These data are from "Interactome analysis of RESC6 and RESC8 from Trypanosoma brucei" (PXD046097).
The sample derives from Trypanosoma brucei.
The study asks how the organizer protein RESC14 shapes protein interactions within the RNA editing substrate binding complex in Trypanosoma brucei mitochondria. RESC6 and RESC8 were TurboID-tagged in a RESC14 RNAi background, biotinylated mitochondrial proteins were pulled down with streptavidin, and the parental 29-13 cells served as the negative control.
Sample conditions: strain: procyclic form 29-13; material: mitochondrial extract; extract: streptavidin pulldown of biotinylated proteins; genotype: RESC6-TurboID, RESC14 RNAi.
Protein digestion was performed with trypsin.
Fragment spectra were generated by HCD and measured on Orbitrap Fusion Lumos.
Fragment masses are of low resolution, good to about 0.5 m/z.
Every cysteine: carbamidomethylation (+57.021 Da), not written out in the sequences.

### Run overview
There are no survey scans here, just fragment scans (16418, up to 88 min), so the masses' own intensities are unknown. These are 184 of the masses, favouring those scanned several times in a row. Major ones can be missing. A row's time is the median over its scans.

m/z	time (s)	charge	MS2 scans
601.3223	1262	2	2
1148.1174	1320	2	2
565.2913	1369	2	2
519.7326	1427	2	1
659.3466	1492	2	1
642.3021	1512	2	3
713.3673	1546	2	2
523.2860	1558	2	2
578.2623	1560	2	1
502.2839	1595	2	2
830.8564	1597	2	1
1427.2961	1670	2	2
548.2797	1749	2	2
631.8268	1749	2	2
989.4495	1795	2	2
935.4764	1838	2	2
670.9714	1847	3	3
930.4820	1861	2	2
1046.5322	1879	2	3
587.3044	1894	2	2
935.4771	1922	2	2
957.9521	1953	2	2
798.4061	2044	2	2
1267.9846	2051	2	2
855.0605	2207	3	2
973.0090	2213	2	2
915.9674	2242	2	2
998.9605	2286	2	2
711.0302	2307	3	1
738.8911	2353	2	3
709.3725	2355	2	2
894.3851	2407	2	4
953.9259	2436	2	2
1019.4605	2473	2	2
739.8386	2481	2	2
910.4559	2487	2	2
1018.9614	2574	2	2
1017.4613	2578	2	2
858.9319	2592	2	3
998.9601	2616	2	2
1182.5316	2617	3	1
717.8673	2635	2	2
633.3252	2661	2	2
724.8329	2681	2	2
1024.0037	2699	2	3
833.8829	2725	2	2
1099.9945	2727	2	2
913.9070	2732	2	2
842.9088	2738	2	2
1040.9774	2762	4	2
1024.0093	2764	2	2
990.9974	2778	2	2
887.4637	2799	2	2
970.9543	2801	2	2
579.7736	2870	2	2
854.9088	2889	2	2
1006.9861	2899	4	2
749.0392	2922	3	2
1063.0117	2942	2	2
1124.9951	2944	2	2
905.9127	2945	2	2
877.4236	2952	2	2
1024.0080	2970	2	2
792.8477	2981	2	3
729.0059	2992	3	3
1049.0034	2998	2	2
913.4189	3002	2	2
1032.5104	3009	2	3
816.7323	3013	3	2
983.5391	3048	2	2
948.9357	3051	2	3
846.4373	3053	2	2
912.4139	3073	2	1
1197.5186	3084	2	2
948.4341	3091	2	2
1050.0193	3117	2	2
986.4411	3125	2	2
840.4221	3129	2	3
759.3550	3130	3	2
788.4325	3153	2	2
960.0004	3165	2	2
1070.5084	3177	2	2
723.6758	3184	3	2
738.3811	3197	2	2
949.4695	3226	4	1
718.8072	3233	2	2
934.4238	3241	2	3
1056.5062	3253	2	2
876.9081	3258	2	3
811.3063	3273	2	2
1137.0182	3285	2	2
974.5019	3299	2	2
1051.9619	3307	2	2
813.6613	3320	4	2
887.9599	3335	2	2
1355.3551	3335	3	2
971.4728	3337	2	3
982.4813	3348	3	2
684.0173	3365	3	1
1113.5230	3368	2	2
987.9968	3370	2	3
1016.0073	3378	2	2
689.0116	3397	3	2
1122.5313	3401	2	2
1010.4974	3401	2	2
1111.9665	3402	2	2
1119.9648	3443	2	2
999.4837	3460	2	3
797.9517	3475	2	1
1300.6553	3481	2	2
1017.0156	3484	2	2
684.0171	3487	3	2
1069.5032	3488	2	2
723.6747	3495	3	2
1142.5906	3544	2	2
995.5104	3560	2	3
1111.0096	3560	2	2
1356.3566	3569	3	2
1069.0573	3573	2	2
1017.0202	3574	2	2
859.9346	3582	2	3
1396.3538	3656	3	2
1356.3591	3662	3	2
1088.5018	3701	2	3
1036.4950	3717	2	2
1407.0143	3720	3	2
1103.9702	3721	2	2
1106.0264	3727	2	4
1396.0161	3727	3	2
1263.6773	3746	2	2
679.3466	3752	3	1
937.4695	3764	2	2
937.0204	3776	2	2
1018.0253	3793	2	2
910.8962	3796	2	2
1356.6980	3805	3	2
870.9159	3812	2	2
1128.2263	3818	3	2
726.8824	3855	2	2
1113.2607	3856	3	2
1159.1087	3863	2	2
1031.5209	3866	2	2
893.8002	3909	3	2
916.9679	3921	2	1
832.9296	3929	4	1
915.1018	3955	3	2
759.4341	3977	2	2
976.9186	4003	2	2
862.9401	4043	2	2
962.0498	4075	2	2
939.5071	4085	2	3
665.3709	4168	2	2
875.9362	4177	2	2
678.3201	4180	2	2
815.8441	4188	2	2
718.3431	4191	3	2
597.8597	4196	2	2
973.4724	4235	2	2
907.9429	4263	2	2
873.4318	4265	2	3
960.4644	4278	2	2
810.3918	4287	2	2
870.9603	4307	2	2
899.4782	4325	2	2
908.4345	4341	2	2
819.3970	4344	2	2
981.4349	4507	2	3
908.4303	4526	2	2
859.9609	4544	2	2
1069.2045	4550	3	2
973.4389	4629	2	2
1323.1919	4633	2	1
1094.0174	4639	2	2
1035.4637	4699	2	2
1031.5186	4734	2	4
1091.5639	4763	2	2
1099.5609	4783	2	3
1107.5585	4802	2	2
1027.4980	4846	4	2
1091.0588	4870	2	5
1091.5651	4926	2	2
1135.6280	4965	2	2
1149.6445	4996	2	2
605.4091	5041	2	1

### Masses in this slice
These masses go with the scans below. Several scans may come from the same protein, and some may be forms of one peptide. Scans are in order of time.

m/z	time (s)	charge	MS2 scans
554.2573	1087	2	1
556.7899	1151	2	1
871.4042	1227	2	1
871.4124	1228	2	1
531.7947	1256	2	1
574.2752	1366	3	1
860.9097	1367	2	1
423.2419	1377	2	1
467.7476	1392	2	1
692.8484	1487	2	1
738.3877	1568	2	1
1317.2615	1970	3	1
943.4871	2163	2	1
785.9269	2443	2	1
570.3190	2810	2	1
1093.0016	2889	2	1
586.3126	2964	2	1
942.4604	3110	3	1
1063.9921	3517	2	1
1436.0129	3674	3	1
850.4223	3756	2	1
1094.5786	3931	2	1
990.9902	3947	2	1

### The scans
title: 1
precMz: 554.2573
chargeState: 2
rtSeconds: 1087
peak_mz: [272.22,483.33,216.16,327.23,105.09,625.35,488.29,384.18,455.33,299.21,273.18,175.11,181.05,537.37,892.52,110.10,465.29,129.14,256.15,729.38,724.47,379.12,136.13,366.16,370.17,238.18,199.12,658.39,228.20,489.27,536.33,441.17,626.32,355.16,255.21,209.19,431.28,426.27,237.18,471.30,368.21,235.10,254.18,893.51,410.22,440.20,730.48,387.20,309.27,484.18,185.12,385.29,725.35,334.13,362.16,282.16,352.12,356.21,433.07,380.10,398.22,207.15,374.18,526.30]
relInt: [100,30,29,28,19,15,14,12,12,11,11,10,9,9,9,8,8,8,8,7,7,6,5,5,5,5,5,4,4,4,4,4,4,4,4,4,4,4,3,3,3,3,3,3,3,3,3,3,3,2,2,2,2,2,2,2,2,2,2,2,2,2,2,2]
Likeliest peptide: MDHVHPSER (confidence 0.90)
Assignments:
ion	m/z
b4	483.33
y5	625.35
y4	488.29
b3	384.18
y1	175.11
imm. H	110.10
b4-H2O	465.29
y6	724.47
b3-H2O	366.16
y4 iso1	489.27
y5 iso1	626.32
y7++	431.28
y4-NH3	471.30
b4 iso1	484.18
b3 iso1	385.29
y6 iso1	725.35
y3-NH3	374.18

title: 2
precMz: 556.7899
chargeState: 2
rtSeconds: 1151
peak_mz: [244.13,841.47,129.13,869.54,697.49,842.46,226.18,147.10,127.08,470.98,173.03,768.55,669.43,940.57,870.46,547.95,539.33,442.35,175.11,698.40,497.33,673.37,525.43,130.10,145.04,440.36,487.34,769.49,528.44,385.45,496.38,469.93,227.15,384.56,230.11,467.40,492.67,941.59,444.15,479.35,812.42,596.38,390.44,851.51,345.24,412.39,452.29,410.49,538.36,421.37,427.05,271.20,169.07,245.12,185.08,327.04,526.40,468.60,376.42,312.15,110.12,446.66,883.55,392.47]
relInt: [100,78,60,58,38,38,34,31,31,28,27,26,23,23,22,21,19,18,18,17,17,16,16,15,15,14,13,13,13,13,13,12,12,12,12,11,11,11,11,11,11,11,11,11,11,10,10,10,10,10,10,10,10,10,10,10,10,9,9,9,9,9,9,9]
Likeliest peptide: GDGDATRPVPK (confidence 0.99)
Assignments:
ion	m/z
y2	244.13
y1-H2O	129.13
b9	869.54
y6	697.49
y2-H2O	226.18
y1	147.10
y9++	470.98
b2	173.03
y7	768.55
y9	940.57
b9 iso1	870.46
precursor-H2O++	547.95
y8++	442.35
y6 iso1	698.40
b7	673.37
a2	145.04
y4	440.36
y7 iso1	769.49
y10++	528.44
b3	230.11
y9 iso1	941.59
y5	596.38
b9-H2O	851.51
b4	345.24
b4-H2O	327.04
y8	883.55

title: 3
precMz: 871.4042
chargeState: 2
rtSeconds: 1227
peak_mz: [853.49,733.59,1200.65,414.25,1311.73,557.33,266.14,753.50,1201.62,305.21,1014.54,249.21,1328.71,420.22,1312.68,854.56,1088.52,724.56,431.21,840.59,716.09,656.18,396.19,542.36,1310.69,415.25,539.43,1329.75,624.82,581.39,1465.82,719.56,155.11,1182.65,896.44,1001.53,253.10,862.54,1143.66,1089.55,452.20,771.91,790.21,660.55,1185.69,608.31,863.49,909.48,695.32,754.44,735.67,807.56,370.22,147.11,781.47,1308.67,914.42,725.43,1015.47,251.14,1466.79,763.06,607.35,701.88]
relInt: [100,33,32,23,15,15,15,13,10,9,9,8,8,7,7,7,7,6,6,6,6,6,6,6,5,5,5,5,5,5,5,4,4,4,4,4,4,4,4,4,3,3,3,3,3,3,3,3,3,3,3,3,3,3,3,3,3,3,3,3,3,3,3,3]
Likeliest peptide: YIHQGESSSPVHDSAK (confidence 0.90)
Assignments:
ion	m/z
y14++	733.59
y12	1200.65
b3	414.25
y13-NH3	1311.73
y5	557.33
y7	753.50
y12 iso1	1201.62
y3	305.21
y10	1014.54
a2	249.21
y13	1328.71
y4	420.22
y13-NH3 iso1	1312.68
y8	840.59
b3-H2O	396.19
b4	542.36
y13-H2O	1310.69
b3 iso1	415.25
y13 iso1	1329.75
b5-H2O	581.39
y14	1465.82
y12-H2O	1182.65
precursor-H2O++	862.54
y11	1143.66
b11	1185.69
y9-H2O	909.48
y7 iso1	754.44
y1	147.11
y10 iso1	1015.47
y14 iso1	1466.79

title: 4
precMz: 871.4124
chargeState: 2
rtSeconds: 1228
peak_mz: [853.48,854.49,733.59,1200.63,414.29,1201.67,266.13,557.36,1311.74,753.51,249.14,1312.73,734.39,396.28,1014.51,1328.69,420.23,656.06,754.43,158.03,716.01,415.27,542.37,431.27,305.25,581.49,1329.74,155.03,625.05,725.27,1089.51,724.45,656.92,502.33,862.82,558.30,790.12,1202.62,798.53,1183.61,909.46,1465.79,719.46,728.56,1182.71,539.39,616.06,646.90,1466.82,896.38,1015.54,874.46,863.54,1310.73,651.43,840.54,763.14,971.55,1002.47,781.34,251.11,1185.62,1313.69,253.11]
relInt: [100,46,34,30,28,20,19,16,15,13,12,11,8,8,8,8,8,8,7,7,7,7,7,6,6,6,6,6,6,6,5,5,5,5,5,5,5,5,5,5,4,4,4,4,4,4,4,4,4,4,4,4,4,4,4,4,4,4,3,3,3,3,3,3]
Same precursor as scan 3 and at about the same time. The peaks in common include that scan's y5, y7, y8, y10, y12, y13, y14 and y14++.
Likeliest peptide: YIHQGESSSPVHDSAK (confidence 0.99)
Assignments:
ion	m/z
y14++	733.59
y12	1200.63
b3	414.29
y12 iso1	1201.67
y5	557.36
y13-NH3	1311.74
y7	753.51
a2	249.14
y13-NH3 iso1	1312.73
b3-H2O	396.28
y10	1014.51
y13	1328.69
y4	420.23
y7 iso1	754.43
b3 iso1	415.27
b4	542.37
y3	305.25
b5-H2O	581.49
y13 iso1	1329.74
y5 iso1	558.30
y12-NH3	1183.61
y9-H2O	909.46
y14	1465.79
y12-H2O	1182.71
y5-H2O	539.39
y14 iso1	1466.82
y10 iso1	1015.54
a8	874.46
y13-H2O	1310.73
y8	840.54
b9-H2O	971.55
b11	1185.62

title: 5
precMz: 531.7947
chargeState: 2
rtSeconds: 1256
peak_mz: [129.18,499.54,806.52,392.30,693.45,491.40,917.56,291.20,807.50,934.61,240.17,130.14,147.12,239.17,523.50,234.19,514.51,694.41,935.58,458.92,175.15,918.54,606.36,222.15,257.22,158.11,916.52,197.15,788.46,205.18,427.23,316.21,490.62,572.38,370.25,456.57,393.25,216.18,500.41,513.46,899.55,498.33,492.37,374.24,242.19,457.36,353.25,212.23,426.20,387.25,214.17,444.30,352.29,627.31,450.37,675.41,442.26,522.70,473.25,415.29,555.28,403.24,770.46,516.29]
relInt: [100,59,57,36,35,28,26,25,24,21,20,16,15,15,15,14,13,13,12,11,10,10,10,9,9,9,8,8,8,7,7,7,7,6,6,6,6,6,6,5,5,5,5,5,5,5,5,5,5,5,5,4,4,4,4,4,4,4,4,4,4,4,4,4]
Likeliest peptide: KQLSDVTGSK (confidence 0.99)
Assignments:
ion	m/z
y1-H2O	129.18
y8	806.52
y4	392.30
y7	693.45
y5	491.40
y9-NH3	917.56
y3	291.20
y8 iso1	807.50
y9	934.61
b2-NH3	240.17
y1	147.12
b2-H2O	239.17
y2	234.19
y7 iso1	694.41
y9 iso1	935.58
b9++ or y9-H2O++	458.92
y9-NH3 iso1	918.54
y6	606.36
b2	257.22
b9	916.52
y8-H2O	788.46
b5	572.38
b3	370.25
y4 iso1	393.25
y2-H2O	216.18
b9-NH3	899.55
y5 iso1	492.37
y4-H2O	374.24
b4	457.36
b3-NH3	353.25
b3-H2O	352.29
y7-H2O	675.41
y5-H2O	473.25
b5-NH3	555.28

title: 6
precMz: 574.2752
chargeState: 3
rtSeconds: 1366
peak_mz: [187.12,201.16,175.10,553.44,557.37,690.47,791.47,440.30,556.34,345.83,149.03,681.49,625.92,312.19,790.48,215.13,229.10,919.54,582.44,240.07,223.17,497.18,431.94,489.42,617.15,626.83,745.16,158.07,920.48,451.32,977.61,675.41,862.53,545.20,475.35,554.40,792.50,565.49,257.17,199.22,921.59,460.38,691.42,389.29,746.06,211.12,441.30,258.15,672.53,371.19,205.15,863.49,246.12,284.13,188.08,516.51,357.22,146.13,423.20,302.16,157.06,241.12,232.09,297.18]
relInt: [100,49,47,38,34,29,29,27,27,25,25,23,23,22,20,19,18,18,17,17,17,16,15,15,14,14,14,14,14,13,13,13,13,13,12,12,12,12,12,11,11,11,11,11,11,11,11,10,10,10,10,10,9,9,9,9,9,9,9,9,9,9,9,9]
Likeliest peptide: DVQQSGEDATHLQHR (confidence 0.99)
Assignments:
ion	m/z
a2	187.12
y1	175.10
y4	553.44
y5	690.47
y6	791.47
y3	440.30
y11++	625.92
y2	312.19
b2	215.13
y10++	582.44
y7++	431.94
y8++	489.42
y8	977.61
y7	862.53
y4 iso1	554.40
y6 iso1	792.50
y5 iso1	691.42
y3 iso1	441.30
b10++ or b14+++	516.51

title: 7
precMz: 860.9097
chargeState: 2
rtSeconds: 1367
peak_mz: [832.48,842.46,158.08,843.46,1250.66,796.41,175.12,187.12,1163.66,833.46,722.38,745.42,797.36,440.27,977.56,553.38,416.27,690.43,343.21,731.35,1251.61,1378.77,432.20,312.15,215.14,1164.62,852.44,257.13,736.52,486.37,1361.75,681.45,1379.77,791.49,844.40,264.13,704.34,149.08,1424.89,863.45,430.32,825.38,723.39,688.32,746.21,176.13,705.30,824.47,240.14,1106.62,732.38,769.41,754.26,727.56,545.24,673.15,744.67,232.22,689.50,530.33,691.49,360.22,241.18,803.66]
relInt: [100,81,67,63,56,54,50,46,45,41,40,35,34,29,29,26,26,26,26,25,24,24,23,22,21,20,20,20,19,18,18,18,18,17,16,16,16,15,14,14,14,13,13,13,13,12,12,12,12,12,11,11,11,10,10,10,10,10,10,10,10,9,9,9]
Same neutral mass as scan 6, in a different charge state and at about the same time. Shared peaks include that scan's b2, y1, y2, y3, y4, y5, y6 and y8.
Likeliest peptide: DVQQSGEDATHLQHR (confidence 0.99)
Assignments:
ion	m/z
y11	1250.66
y1	175.12
a2	187.12
y10	1163.66
y3	440.27
y8	977.56
y4	553.38
y5	690.43
b3	343.21
y11 iso1	1251.61
y12	1378.77
y2	312.15
b2	215.14
y10 iso1	1164.62
y12 iso1	1379.77
y6	791.49
y9	1106.62
a5	530.33
y5 iso1	691.49
y14++	803.66

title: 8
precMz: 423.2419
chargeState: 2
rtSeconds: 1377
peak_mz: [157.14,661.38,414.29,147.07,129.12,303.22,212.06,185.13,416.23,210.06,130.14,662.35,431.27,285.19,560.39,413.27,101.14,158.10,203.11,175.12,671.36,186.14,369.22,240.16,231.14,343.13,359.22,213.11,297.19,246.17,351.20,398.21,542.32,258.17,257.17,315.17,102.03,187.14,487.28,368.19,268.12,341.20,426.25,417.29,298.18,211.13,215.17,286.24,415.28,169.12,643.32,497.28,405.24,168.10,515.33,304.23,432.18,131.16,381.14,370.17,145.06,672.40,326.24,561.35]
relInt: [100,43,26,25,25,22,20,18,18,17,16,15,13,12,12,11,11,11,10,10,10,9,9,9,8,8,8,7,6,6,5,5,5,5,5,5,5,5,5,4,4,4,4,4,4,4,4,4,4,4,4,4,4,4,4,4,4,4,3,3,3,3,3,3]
Likeliest peptide: ALTEQGVK (confidence 0.99)
Assignments:
ion	m/z
a2	157.14
y6	661.38
y1	147.07
y1-H2O	129.12
y3	303.22
b2	185.13
y6 iso1	662.35
y4	431.27
y3-H2O	285.19
y5	560.39
y4-H2O	413.27
a7	671.36
y2	246.17
y5-H2O	542.32
a3	258.17
b3-H2O	268.12
y6-H2O	643.32
a5	515.33
y4 iso1	432.18
y5 iso1	561.35

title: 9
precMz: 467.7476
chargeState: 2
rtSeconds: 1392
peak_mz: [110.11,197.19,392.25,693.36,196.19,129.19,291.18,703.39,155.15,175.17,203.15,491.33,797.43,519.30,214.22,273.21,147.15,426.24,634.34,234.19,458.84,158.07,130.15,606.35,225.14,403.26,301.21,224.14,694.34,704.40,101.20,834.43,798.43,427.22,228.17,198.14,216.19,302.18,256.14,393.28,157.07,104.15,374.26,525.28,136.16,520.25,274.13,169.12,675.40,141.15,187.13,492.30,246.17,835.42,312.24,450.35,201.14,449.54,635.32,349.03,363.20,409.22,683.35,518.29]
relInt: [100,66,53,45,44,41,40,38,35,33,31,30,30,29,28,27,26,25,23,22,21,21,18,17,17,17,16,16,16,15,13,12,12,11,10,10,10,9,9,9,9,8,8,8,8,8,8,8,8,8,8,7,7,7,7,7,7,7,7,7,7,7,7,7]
Relative to scan 5, the neutral mass is about 128.09 Da lighter. The peaks in common include scan 5's y1, y2, y3, y4, y5, y6 and y7.
Likeliest peptide: QLSDVTGSK (confidence 0.99)
Assignments:
ion	m/z
y4	392.25
y7	693.36
y1-H2O	129.19
y3	291.18
y5	491.33
a2	214.22
y3-H2O	273.21
y1	147.15
b4-H2O	426.24
y2	234.19
precursor-H2O++	458.84
y6	606.35
b2-NH3	225.14
a3	301.21
b2-H2O	224.14
y7 iso1	694.34
a1	101.20
y2-H2O	216.19
y4 iso1	393.28
y4-H2O	374.26
b5-H2O	525.28
y7-H2O	675.40
y5 iso1	492.30
y5++	246.17
b3-NH3	312.24
b7-H2O	683.35

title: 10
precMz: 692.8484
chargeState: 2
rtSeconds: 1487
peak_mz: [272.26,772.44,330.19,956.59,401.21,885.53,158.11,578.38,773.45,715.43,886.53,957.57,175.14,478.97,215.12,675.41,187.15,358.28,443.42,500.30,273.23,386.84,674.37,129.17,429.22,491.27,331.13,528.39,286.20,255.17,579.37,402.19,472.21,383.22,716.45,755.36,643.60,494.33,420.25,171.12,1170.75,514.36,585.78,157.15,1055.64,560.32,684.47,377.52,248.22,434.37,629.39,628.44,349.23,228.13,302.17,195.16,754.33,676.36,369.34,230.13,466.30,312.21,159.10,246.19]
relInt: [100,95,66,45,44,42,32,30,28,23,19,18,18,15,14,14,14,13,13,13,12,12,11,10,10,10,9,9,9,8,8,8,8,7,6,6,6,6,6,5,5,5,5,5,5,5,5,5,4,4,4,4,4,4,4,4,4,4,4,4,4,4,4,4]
Likeliest peptide: VDDVAIGHSASSAR (confidence 0.99)
Assignments:
ion	m/z
y8	772.44
b3	330.19
y10	956.59
a4	401.21
y9	885.53
y1-NH3	158.11
y6	578.38
y8 iso1	773.45
y7	715.43
y9 iso1	886.53
y10 iso1	957.57
y1	175.14
y10++	478.97
b2	215.12
a2	187.15
y7++	358.28
y9++	443.42
b5	500.30
y8++	386.84
b4	429.22
y5	491.27
y11++	528.39
y6 iso1	579.37
a5	472.21
y7 iso1	716.45
y8-NH3	755.36
y13++	643.60
y4	420.25
y12	1170.75
y12++	585.78
y1-H2O	157.15
y11	1055.64
y6-H2O	560.32
y2-H2O	228.13
a3	302.17
y8-H2O	754.33
b3-H2O	312.21
y2	246.19

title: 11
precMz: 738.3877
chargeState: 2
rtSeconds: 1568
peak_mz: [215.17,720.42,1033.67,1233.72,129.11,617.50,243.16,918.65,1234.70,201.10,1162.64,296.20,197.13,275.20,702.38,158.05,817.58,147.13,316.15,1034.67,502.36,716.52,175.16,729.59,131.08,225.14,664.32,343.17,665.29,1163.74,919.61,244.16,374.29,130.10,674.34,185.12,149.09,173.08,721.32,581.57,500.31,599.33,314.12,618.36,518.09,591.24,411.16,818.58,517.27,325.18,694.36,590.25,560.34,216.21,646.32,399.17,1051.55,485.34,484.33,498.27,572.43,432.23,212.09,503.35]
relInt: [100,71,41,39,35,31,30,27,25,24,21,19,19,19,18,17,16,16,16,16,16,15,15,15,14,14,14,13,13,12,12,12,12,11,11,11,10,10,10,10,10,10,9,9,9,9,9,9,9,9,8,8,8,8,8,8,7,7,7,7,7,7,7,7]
Likeliest peptide: EIAEDTTVDQVKK (confidence 0.99)
Assignments:
ion	m/z
a2	215.17
y9	1033.67
y11	1233.72
y1-H2O	129.11
y5 or y11++	617.50
b2	243.16
y8	918.65
y11 iso1	1234.70
y10	1162.64
b3-H2O	296.20
y2	275.20
y7	817.58
y1	147.13
y9 iso1	1034.67
y4	502.36
y6	716.52
precursor-H2O++	729.59
b2-H2O	225.14
y10 iso1	1163.74
y8 iso1	919.61
y3	374.29
b3	314.12
y7 iso1	818.58
y9++	517.27
y4-NH3	485.34
y4-H2O	484.33
y4 iso1	503.35

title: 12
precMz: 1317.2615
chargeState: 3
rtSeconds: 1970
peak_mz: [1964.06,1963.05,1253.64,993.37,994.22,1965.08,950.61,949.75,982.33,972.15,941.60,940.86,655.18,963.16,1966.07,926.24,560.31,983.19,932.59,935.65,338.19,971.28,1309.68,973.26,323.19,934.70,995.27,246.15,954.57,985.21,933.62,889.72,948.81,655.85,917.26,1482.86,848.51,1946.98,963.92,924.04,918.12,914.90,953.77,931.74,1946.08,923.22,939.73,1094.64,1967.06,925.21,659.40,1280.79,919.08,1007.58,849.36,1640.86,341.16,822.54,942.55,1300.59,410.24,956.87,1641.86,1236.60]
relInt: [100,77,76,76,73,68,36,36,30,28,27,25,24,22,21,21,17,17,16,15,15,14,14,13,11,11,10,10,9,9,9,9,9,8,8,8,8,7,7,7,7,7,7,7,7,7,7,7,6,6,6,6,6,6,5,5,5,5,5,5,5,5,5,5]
Likeliest peptide: unidentified

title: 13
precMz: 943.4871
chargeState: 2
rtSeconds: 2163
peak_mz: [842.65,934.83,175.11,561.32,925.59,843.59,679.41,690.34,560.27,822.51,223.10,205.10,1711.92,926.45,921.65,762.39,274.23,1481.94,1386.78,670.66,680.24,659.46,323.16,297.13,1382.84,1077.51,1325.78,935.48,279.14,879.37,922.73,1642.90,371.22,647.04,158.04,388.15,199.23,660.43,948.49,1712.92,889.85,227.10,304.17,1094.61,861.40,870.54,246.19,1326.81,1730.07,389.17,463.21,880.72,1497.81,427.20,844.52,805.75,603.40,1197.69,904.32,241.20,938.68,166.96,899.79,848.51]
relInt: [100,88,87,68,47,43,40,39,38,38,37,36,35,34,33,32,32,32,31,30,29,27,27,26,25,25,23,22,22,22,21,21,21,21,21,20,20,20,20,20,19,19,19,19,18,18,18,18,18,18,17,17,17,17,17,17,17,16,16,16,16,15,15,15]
Likeliest peptide: LLQQGLREEEEGVTER (confidence 0.99)
Assignments:
ion	m/z
precursor-H2O++	934.83
y1	175.11
y5	561.32
y6	690.34
b15	1711.92
b13	1481.94
b12	1382.84
y9	1077.51
b11	1325.78
y14-NH3	1642.90
y1-NH3	158.04
y3-NH3	388.15
a2	199.23
y8	948.49
b15 iso1	1712.92
b2	227.10
y2	304.17
b11 iso1	1326.81
b8	938.68

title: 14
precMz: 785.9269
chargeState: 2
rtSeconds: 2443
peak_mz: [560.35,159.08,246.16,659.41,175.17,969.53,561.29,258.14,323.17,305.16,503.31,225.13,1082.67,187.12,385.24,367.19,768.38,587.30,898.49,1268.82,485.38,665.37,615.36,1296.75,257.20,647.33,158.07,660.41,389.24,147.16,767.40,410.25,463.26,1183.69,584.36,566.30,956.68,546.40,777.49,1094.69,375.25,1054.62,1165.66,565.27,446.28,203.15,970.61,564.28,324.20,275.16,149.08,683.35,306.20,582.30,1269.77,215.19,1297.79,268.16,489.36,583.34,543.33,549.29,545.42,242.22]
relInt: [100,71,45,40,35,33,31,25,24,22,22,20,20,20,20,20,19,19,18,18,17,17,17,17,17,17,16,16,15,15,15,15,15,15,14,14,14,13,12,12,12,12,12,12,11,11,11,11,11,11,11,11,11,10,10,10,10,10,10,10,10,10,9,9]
Likeliest peptide: DVERDPSVALTLQK (confidence 0.99)
Assignments:
ion	m/z
b9	969.53
b10	1082.67
a2	187.12
a5	587.30
b8	898.49
b5	615.36
b12	1296.75
y2-H2O	257.20
y1	147.16
b11	1183.69
y9	956.68
y10-NH3 or a10	1054.62
b11-H2O	1165.66
b9 iso1	970.61
y2	275.16
b2	215.19
b12 iso1	1297.79
y4	489.36

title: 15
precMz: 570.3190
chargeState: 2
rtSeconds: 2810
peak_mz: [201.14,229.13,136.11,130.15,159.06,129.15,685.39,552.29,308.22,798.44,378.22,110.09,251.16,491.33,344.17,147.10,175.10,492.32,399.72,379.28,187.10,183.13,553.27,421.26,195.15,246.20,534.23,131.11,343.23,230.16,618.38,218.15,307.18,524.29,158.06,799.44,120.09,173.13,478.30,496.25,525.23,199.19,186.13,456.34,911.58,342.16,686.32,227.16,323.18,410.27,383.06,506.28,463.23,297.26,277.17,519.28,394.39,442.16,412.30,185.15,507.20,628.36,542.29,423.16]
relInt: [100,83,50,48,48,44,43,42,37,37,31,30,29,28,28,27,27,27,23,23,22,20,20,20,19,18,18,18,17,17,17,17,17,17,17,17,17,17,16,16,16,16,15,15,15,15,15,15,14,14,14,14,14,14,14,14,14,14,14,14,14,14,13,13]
Likeliest peptide: DLILGHLACK (confidence 0.99)
Assignments:
ion	m/z
a2	201.14
b2	229.13
y1-NH3	130.15
y1-H2O	129.15
y6	685.39
y7	798.44
y3	378.22
imm. H	110.09
y4	491.33
y1	147.10
y7++	399.72
y6++	343.23
y2	307.18
y7 iso1	799.44
y8++	456.34
y8	911.58
b3	342.16
y6 iso1	686.32
y5	628.36

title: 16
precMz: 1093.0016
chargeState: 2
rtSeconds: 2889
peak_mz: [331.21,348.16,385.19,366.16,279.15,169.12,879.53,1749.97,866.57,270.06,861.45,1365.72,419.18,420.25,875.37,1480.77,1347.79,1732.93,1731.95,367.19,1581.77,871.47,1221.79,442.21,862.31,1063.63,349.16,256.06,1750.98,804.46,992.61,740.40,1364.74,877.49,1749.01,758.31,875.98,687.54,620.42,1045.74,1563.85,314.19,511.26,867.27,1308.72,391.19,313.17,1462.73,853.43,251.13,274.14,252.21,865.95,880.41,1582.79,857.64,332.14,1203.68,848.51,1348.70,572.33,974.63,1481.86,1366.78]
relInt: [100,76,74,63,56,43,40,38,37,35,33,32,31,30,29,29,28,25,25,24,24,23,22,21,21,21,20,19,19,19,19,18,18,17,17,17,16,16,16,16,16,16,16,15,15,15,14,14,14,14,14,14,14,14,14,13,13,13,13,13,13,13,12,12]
Likeliest peptide: no confident match

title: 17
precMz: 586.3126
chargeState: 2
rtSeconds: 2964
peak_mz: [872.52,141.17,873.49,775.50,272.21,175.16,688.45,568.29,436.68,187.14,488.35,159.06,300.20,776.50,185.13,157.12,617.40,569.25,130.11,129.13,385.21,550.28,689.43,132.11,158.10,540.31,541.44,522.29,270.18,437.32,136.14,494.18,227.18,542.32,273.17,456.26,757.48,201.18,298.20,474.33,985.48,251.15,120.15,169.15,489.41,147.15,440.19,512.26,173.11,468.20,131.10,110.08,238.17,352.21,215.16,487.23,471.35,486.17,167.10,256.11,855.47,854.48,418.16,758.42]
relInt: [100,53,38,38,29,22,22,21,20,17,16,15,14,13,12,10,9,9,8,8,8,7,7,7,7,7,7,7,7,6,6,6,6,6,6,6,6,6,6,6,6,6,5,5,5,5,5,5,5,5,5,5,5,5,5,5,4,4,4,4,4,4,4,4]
Likeliest peptide: LWPSAEALER (confidence 0.99)
Assignments:
ion	m/z
y8	872.52
y8 iso1	873.49
y7	775.50
a2	272.21
y1	175.16
y6	688.45
y8++	436.68
y4	488.35
imm. W	159.06
b2	300.20
y7 iso1	776.50
y1-H2O	157.12
y5	617.40
y6 iso1	689.43
a4	456.26
y7-H2O	757.48
y4 iso1	489.41
y4-NH3	471.35
y8-NH3	855.47
y8-H2O	854.48

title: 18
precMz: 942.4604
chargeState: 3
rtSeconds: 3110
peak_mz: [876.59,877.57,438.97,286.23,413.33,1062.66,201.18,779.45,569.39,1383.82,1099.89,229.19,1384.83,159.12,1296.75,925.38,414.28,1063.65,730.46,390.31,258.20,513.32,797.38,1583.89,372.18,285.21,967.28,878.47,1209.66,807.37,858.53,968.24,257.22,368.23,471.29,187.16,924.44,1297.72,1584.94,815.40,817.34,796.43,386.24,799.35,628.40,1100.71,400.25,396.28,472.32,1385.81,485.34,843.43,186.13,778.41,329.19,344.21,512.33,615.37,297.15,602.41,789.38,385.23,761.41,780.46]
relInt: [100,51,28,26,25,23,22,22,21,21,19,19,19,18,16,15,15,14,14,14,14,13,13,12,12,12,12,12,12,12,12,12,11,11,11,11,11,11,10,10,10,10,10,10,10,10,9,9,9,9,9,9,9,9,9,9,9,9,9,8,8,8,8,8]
Likeliest peptide: VEGAGVDPASCAGASLSSFGEPPIGVHEK (confidence 0.99)
Assignments:
ion	m/z
y8	876.59
y8 iso1	877.57
y8++	438.97
b3	286.23
y3	413.33
y10	1062.66
a2	201.18
y7	779.45
y5	569.39
y13	1383.82
y22++	1099.89
b2	229.19
y13 iso1	1384.83
y12	1296.75
y10 iso1	1063.65
y7++	390.31
a3 or y2-H2O	258.20
b6	513.32
y15	1583.89
y5++	285.21
y11	1209.66
y8-H2O	858.53
y12 iso1	1297.72
y15 iso1	1584.94
b9	796.43
a5	386.24
b7	628.40
b5-H2O or y3-NH3	396.28
a6	485.34
b9-H2O	778.41
y4	512.33
y7 iso1	780.46

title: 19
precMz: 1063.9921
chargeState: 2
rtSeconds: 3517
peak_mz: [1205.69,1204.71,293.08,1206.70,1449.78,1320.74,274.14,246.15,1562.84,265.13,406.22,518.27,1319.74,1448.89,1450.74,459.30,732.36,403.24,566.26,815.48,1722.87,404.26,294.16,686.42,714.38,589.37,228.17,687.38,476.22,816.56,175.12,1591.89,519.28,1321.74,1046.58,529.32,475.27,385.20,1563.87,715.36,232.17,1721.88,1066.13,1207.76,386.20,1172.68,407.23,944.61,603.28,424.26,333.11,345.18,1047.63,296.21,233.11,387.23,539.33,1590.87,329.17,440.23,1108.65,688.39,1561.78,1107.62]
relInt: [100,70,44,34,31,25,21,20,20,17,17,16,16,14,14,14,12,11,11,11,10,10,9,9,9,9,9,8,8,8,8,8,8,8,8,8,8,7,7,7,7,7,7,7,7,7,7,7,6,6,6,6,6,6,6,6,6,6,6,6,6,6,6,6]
Likeliest peptide: YELCIEDPYEENLNLGR (confidence 0.99)
Assignments:
ion	m/z
y10	1204.71
b2	293.08
a2	265.13
b3	406.22
y11	1319.74
y12	1448.89
y4	459.30
b4	566.26
y7	815.48
y6	686.42
y1	175.12
y2	232.17
y14	1721.88
y8	944.61
y10++	603.28
y3	345.18
y13	1561.78
y9	1107.62

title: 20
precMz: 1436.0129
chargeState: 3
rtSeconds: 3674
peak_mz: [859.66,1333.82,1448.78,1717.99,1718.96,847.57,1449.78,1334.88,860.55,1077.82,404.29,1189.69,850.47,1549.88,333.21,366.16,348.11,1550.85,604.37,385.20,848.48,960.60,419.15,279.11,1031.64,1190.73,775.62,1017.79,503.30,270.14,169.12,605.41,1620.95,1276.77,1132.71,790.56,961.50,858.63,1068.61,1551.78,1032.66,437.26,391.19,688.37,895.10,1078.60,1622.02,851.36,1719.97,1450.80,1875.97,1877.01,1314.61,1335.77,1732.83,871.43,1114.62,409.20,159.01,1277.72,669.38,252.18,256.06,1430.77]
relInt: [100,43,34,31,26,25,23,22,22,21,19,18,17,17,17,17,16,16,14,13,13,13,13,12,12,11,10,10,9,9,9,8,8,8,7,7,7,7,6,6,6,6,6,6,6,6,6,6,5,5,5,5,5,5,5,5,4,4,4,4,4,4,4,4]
Likeliest peptide: unassigned

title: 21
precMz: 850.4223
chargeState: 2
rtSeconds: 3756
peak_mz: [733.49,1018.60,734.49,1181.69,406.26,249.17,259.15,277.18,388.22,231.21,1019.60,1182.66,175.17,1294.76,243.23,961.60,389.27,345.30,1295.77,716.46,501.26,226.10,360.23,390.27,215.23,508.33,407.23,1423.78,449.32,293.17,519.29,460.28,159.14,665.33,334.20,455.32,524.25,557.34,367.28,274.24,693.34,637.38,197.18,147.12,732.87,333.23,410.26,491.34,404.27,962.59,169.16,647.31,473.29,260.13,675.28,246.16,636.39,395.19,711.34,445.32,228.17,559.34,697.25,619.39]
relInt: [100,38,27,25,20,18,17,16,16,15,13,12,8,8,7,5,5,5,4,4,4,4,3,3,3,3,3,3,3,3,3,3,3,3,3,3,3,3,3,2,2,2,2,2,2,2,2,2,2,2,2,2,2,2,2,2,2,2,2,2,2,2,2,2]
Likeliest peptide: EFELYGLDPQYAVR (confidence 0.99)
Assignments:
ion	m/z
y6	733.49
y9	1018.60
y6 iso1	734.49
y10	1181.69
b3	406.26
a2	249.17
b2-H2O	259.15
b2	277.18
b3-H2O	388.22
y9 iso1	1019.60
y10 iso1	1182.66
y1	175.17
y11	1294.76
y8	961.60
b3-H2O iso1	389.27
y3	345.30
y11 iso1	1295.77
y6-NH3	716.46
b4-H2O	501.26
y4	508.33
b3 iso1	407.23
y12	1423.78
b4	519.29
b5-NH3	665.33
y2	274.24
y8 iso1	962.59
y5	636.39
y5-NH3	619.39

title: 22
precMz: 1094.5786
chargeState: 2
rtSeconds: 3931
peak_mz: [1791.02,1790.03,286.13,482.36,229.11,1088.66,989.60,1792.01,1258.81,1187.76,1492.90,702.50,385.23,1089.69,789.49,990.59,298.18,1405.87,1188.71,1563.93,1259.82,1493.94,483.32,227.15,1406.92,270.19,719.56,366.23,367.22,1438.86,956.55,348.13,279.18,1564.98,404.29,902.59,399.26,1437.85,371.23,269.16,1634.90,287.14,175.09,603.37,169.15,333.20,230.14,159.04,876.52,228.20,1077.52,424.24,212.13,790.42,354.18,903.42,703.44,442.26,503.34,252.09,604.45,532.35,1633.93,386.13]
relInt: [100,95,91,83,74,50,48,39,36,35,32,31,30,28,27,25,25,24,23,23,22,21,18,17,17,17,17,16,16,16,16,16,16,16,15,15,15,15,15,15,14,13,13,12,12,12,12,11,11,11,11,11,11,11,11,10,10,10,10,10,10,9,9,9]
Likeliest peptide: NNGLPEASFAVVSLSGAQSLAR (confidence 0.99)
Assignments:
ion	m/z
y18 iso1	1791.02
y18	1790.03
b3	286.13
b2	229.11
y11	1088.66
y10	989.60
y13	1258.81
y12	1187.76
y15	1492.90
y7	702.50
y11 iso1	1089.69
y8	789.49
y10 iso1	990.59
y14	1405.87
y12 iso1	1188.71
y16	1563.93
y13 iso1	1259.82
y15 iso1	1493.94
y14 iso1	1406.92
y16 iso1	1564.98
y9	902.59
b4	399.26
a4	371.23
b3-NH3	269.16
y1	175.09
b2-NH3	212.13
y8 iso1	790.42
y9 iso1	903.42
y7 iso1	703.44

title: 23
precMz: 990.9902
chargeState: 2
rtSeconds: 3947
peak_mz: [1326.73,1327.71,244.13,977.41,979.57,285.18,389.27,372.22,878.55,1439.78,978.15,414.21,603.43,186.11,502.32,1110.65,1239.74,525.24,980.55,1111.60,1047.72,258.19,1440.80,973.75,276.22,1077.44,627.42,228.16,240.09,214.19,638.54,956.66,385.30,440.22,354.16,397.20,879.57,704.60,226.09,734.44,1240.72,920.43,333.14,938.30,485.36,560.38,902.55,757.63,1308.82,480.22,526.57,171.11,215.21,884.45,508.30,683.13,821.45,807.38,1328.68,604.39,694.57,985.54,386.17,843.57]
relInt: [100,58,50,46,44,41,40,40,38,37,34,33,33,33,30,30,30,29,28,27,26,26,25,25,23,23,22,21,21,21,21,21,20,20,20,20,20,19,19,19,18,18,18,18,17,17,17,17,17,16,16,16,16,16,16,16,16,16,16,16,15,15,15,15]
Likeliest peptide: GLNEQLSEMTGSMTLLEK (confidence 0.99)
Assignments:
ion	m/z
y12	1326.73
y12 iso1	1327.71
y9	979.57
b3	285.18
y3	389.27
y8	878.55
y13	1439.78
b4	414.21
y5	603.43
y4	502.32
y10	1110.65
y11	1239.74
b5-NH3	525.24
y9 iso1	980.55
y10 iso1	1111.60
y2-H2O	258.19
y13 iso1	1440.80
y2	276.22
a6	627.42
b4-NH3	397.20
y8 iso1	879.57
y6	734.44
y11 iso1	1240.72
y4-NH3	485.36
b2	171.11
y7	821.45
y5 iso1	604.39
b9-NH3	985.54
a8	843.57

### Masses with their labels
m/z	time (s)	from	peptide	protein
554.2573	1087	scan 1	MDHVHPSER	IF rod domain-containing protein (Q382P4)
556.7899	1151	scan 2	GDGDATRPVPK	ENCR
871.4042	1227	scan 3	YIHQGESSSPVHDSAK	IF rod domain-containing protein (Q382P4)
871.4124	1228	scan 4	YIHQGESSSPVHDSAK	IF rod domain-containing protein (Q382P4)
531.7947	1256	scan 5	KQLSDVTGSK	IF rod domain-containing protein (Q382P4)
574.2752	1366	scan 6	DVQQSGEDATHLQHR	IF rod domain-containing protein (Q382P4)
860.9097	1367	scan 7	DVQQSGEDATHLQHR	IF rod domain-containing protein (Q382P4)
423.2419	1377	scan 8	ALTEQGVK	ENCR
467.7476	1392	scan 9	QLSDVTGSK	IF rod domain-containing protein (Q382P4)
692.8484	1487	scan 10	VDDVAIGHSASSAR	Treble clef zinc finger domain-containing protein (Q4GZ46)
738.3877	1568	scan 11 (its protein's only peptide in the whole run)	EIAEDTTVDQVKK	Succinyl-CoA:3-ketoacid-coenzyme A transferase (Q386P1) (rests on one peptide)
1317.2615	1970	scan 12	not assigned	-
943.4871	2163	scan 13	LLQQGLREEEEGVTER	KRET1
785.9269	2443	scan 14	DVERDPSVALTLQK	ATP-dependent RNA helicase (D6XFK8)
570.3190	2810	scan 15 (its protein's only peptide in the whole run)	DLILGHLACK	Tb08.26N11.730 (rests on one peptide)
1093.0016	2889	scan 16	not assigned	-
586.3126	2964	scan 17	LWPSAEALER	ATP-dependent RNA helicase (D6XFK8)
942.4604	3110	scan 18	VEGAGVDPASCAGASLSSFGEPPIGVHEK	KRET1
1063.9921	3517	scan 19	YELCIEDPYEENLNLGR	KRET1
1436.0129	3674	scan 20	not assigned	-
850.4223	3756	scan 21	EFELYGLDPQYAVR	ATP-dependent RNA helicase (D6XFK8)
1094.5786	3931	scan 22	NNGLPEASFAVVSLSGAQSLAR	Treble clef zinc finger domain-containing protein (Q4GZ46)
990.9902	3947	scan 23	GLNEQLSEMTGSMTLLEK	IF rod domain-containing protein (Q382P4)

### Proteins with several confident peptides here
- Scans 1, 3, 4, 5, 6, 7, 9 and 23: 6 peptides of IF rod domain-containing protein (Tb11.52.0008, Q382P4). These scans cover residues 292-306, 357-365, 470-485, 614-631 and 1079-1088 of its 1299 residues.
- Scans 2 and 8: 2 peptides of Putative enoyl-CoA reductase (ENCR, Q57ZC7). These scans cover residues 63-70 and 217-227 of its 298 residues.
- Scans 10 and 22: 2 peptides of Treble clef zinc finger domain-containing protein (TB927.1.1730, Q4GZ46). These scans cover residues 405-418 and 519-540 of its 693 residues.
- Scans 13, 18 and 19: 3 peptides of Terminal uridylyltransferase 1 (KRET1, Q8WQX5). These scans cover residues 8-23, 648-664 and 765-793 of its 976 residues.
- Scans 14, 17 and 21: 3 peptides of ATP-dependent RNA helicase (Tb04.1H19.1490, D6XFK8). These scans cover residues 45-54, 625-638 and 690-703 of its 739 residues.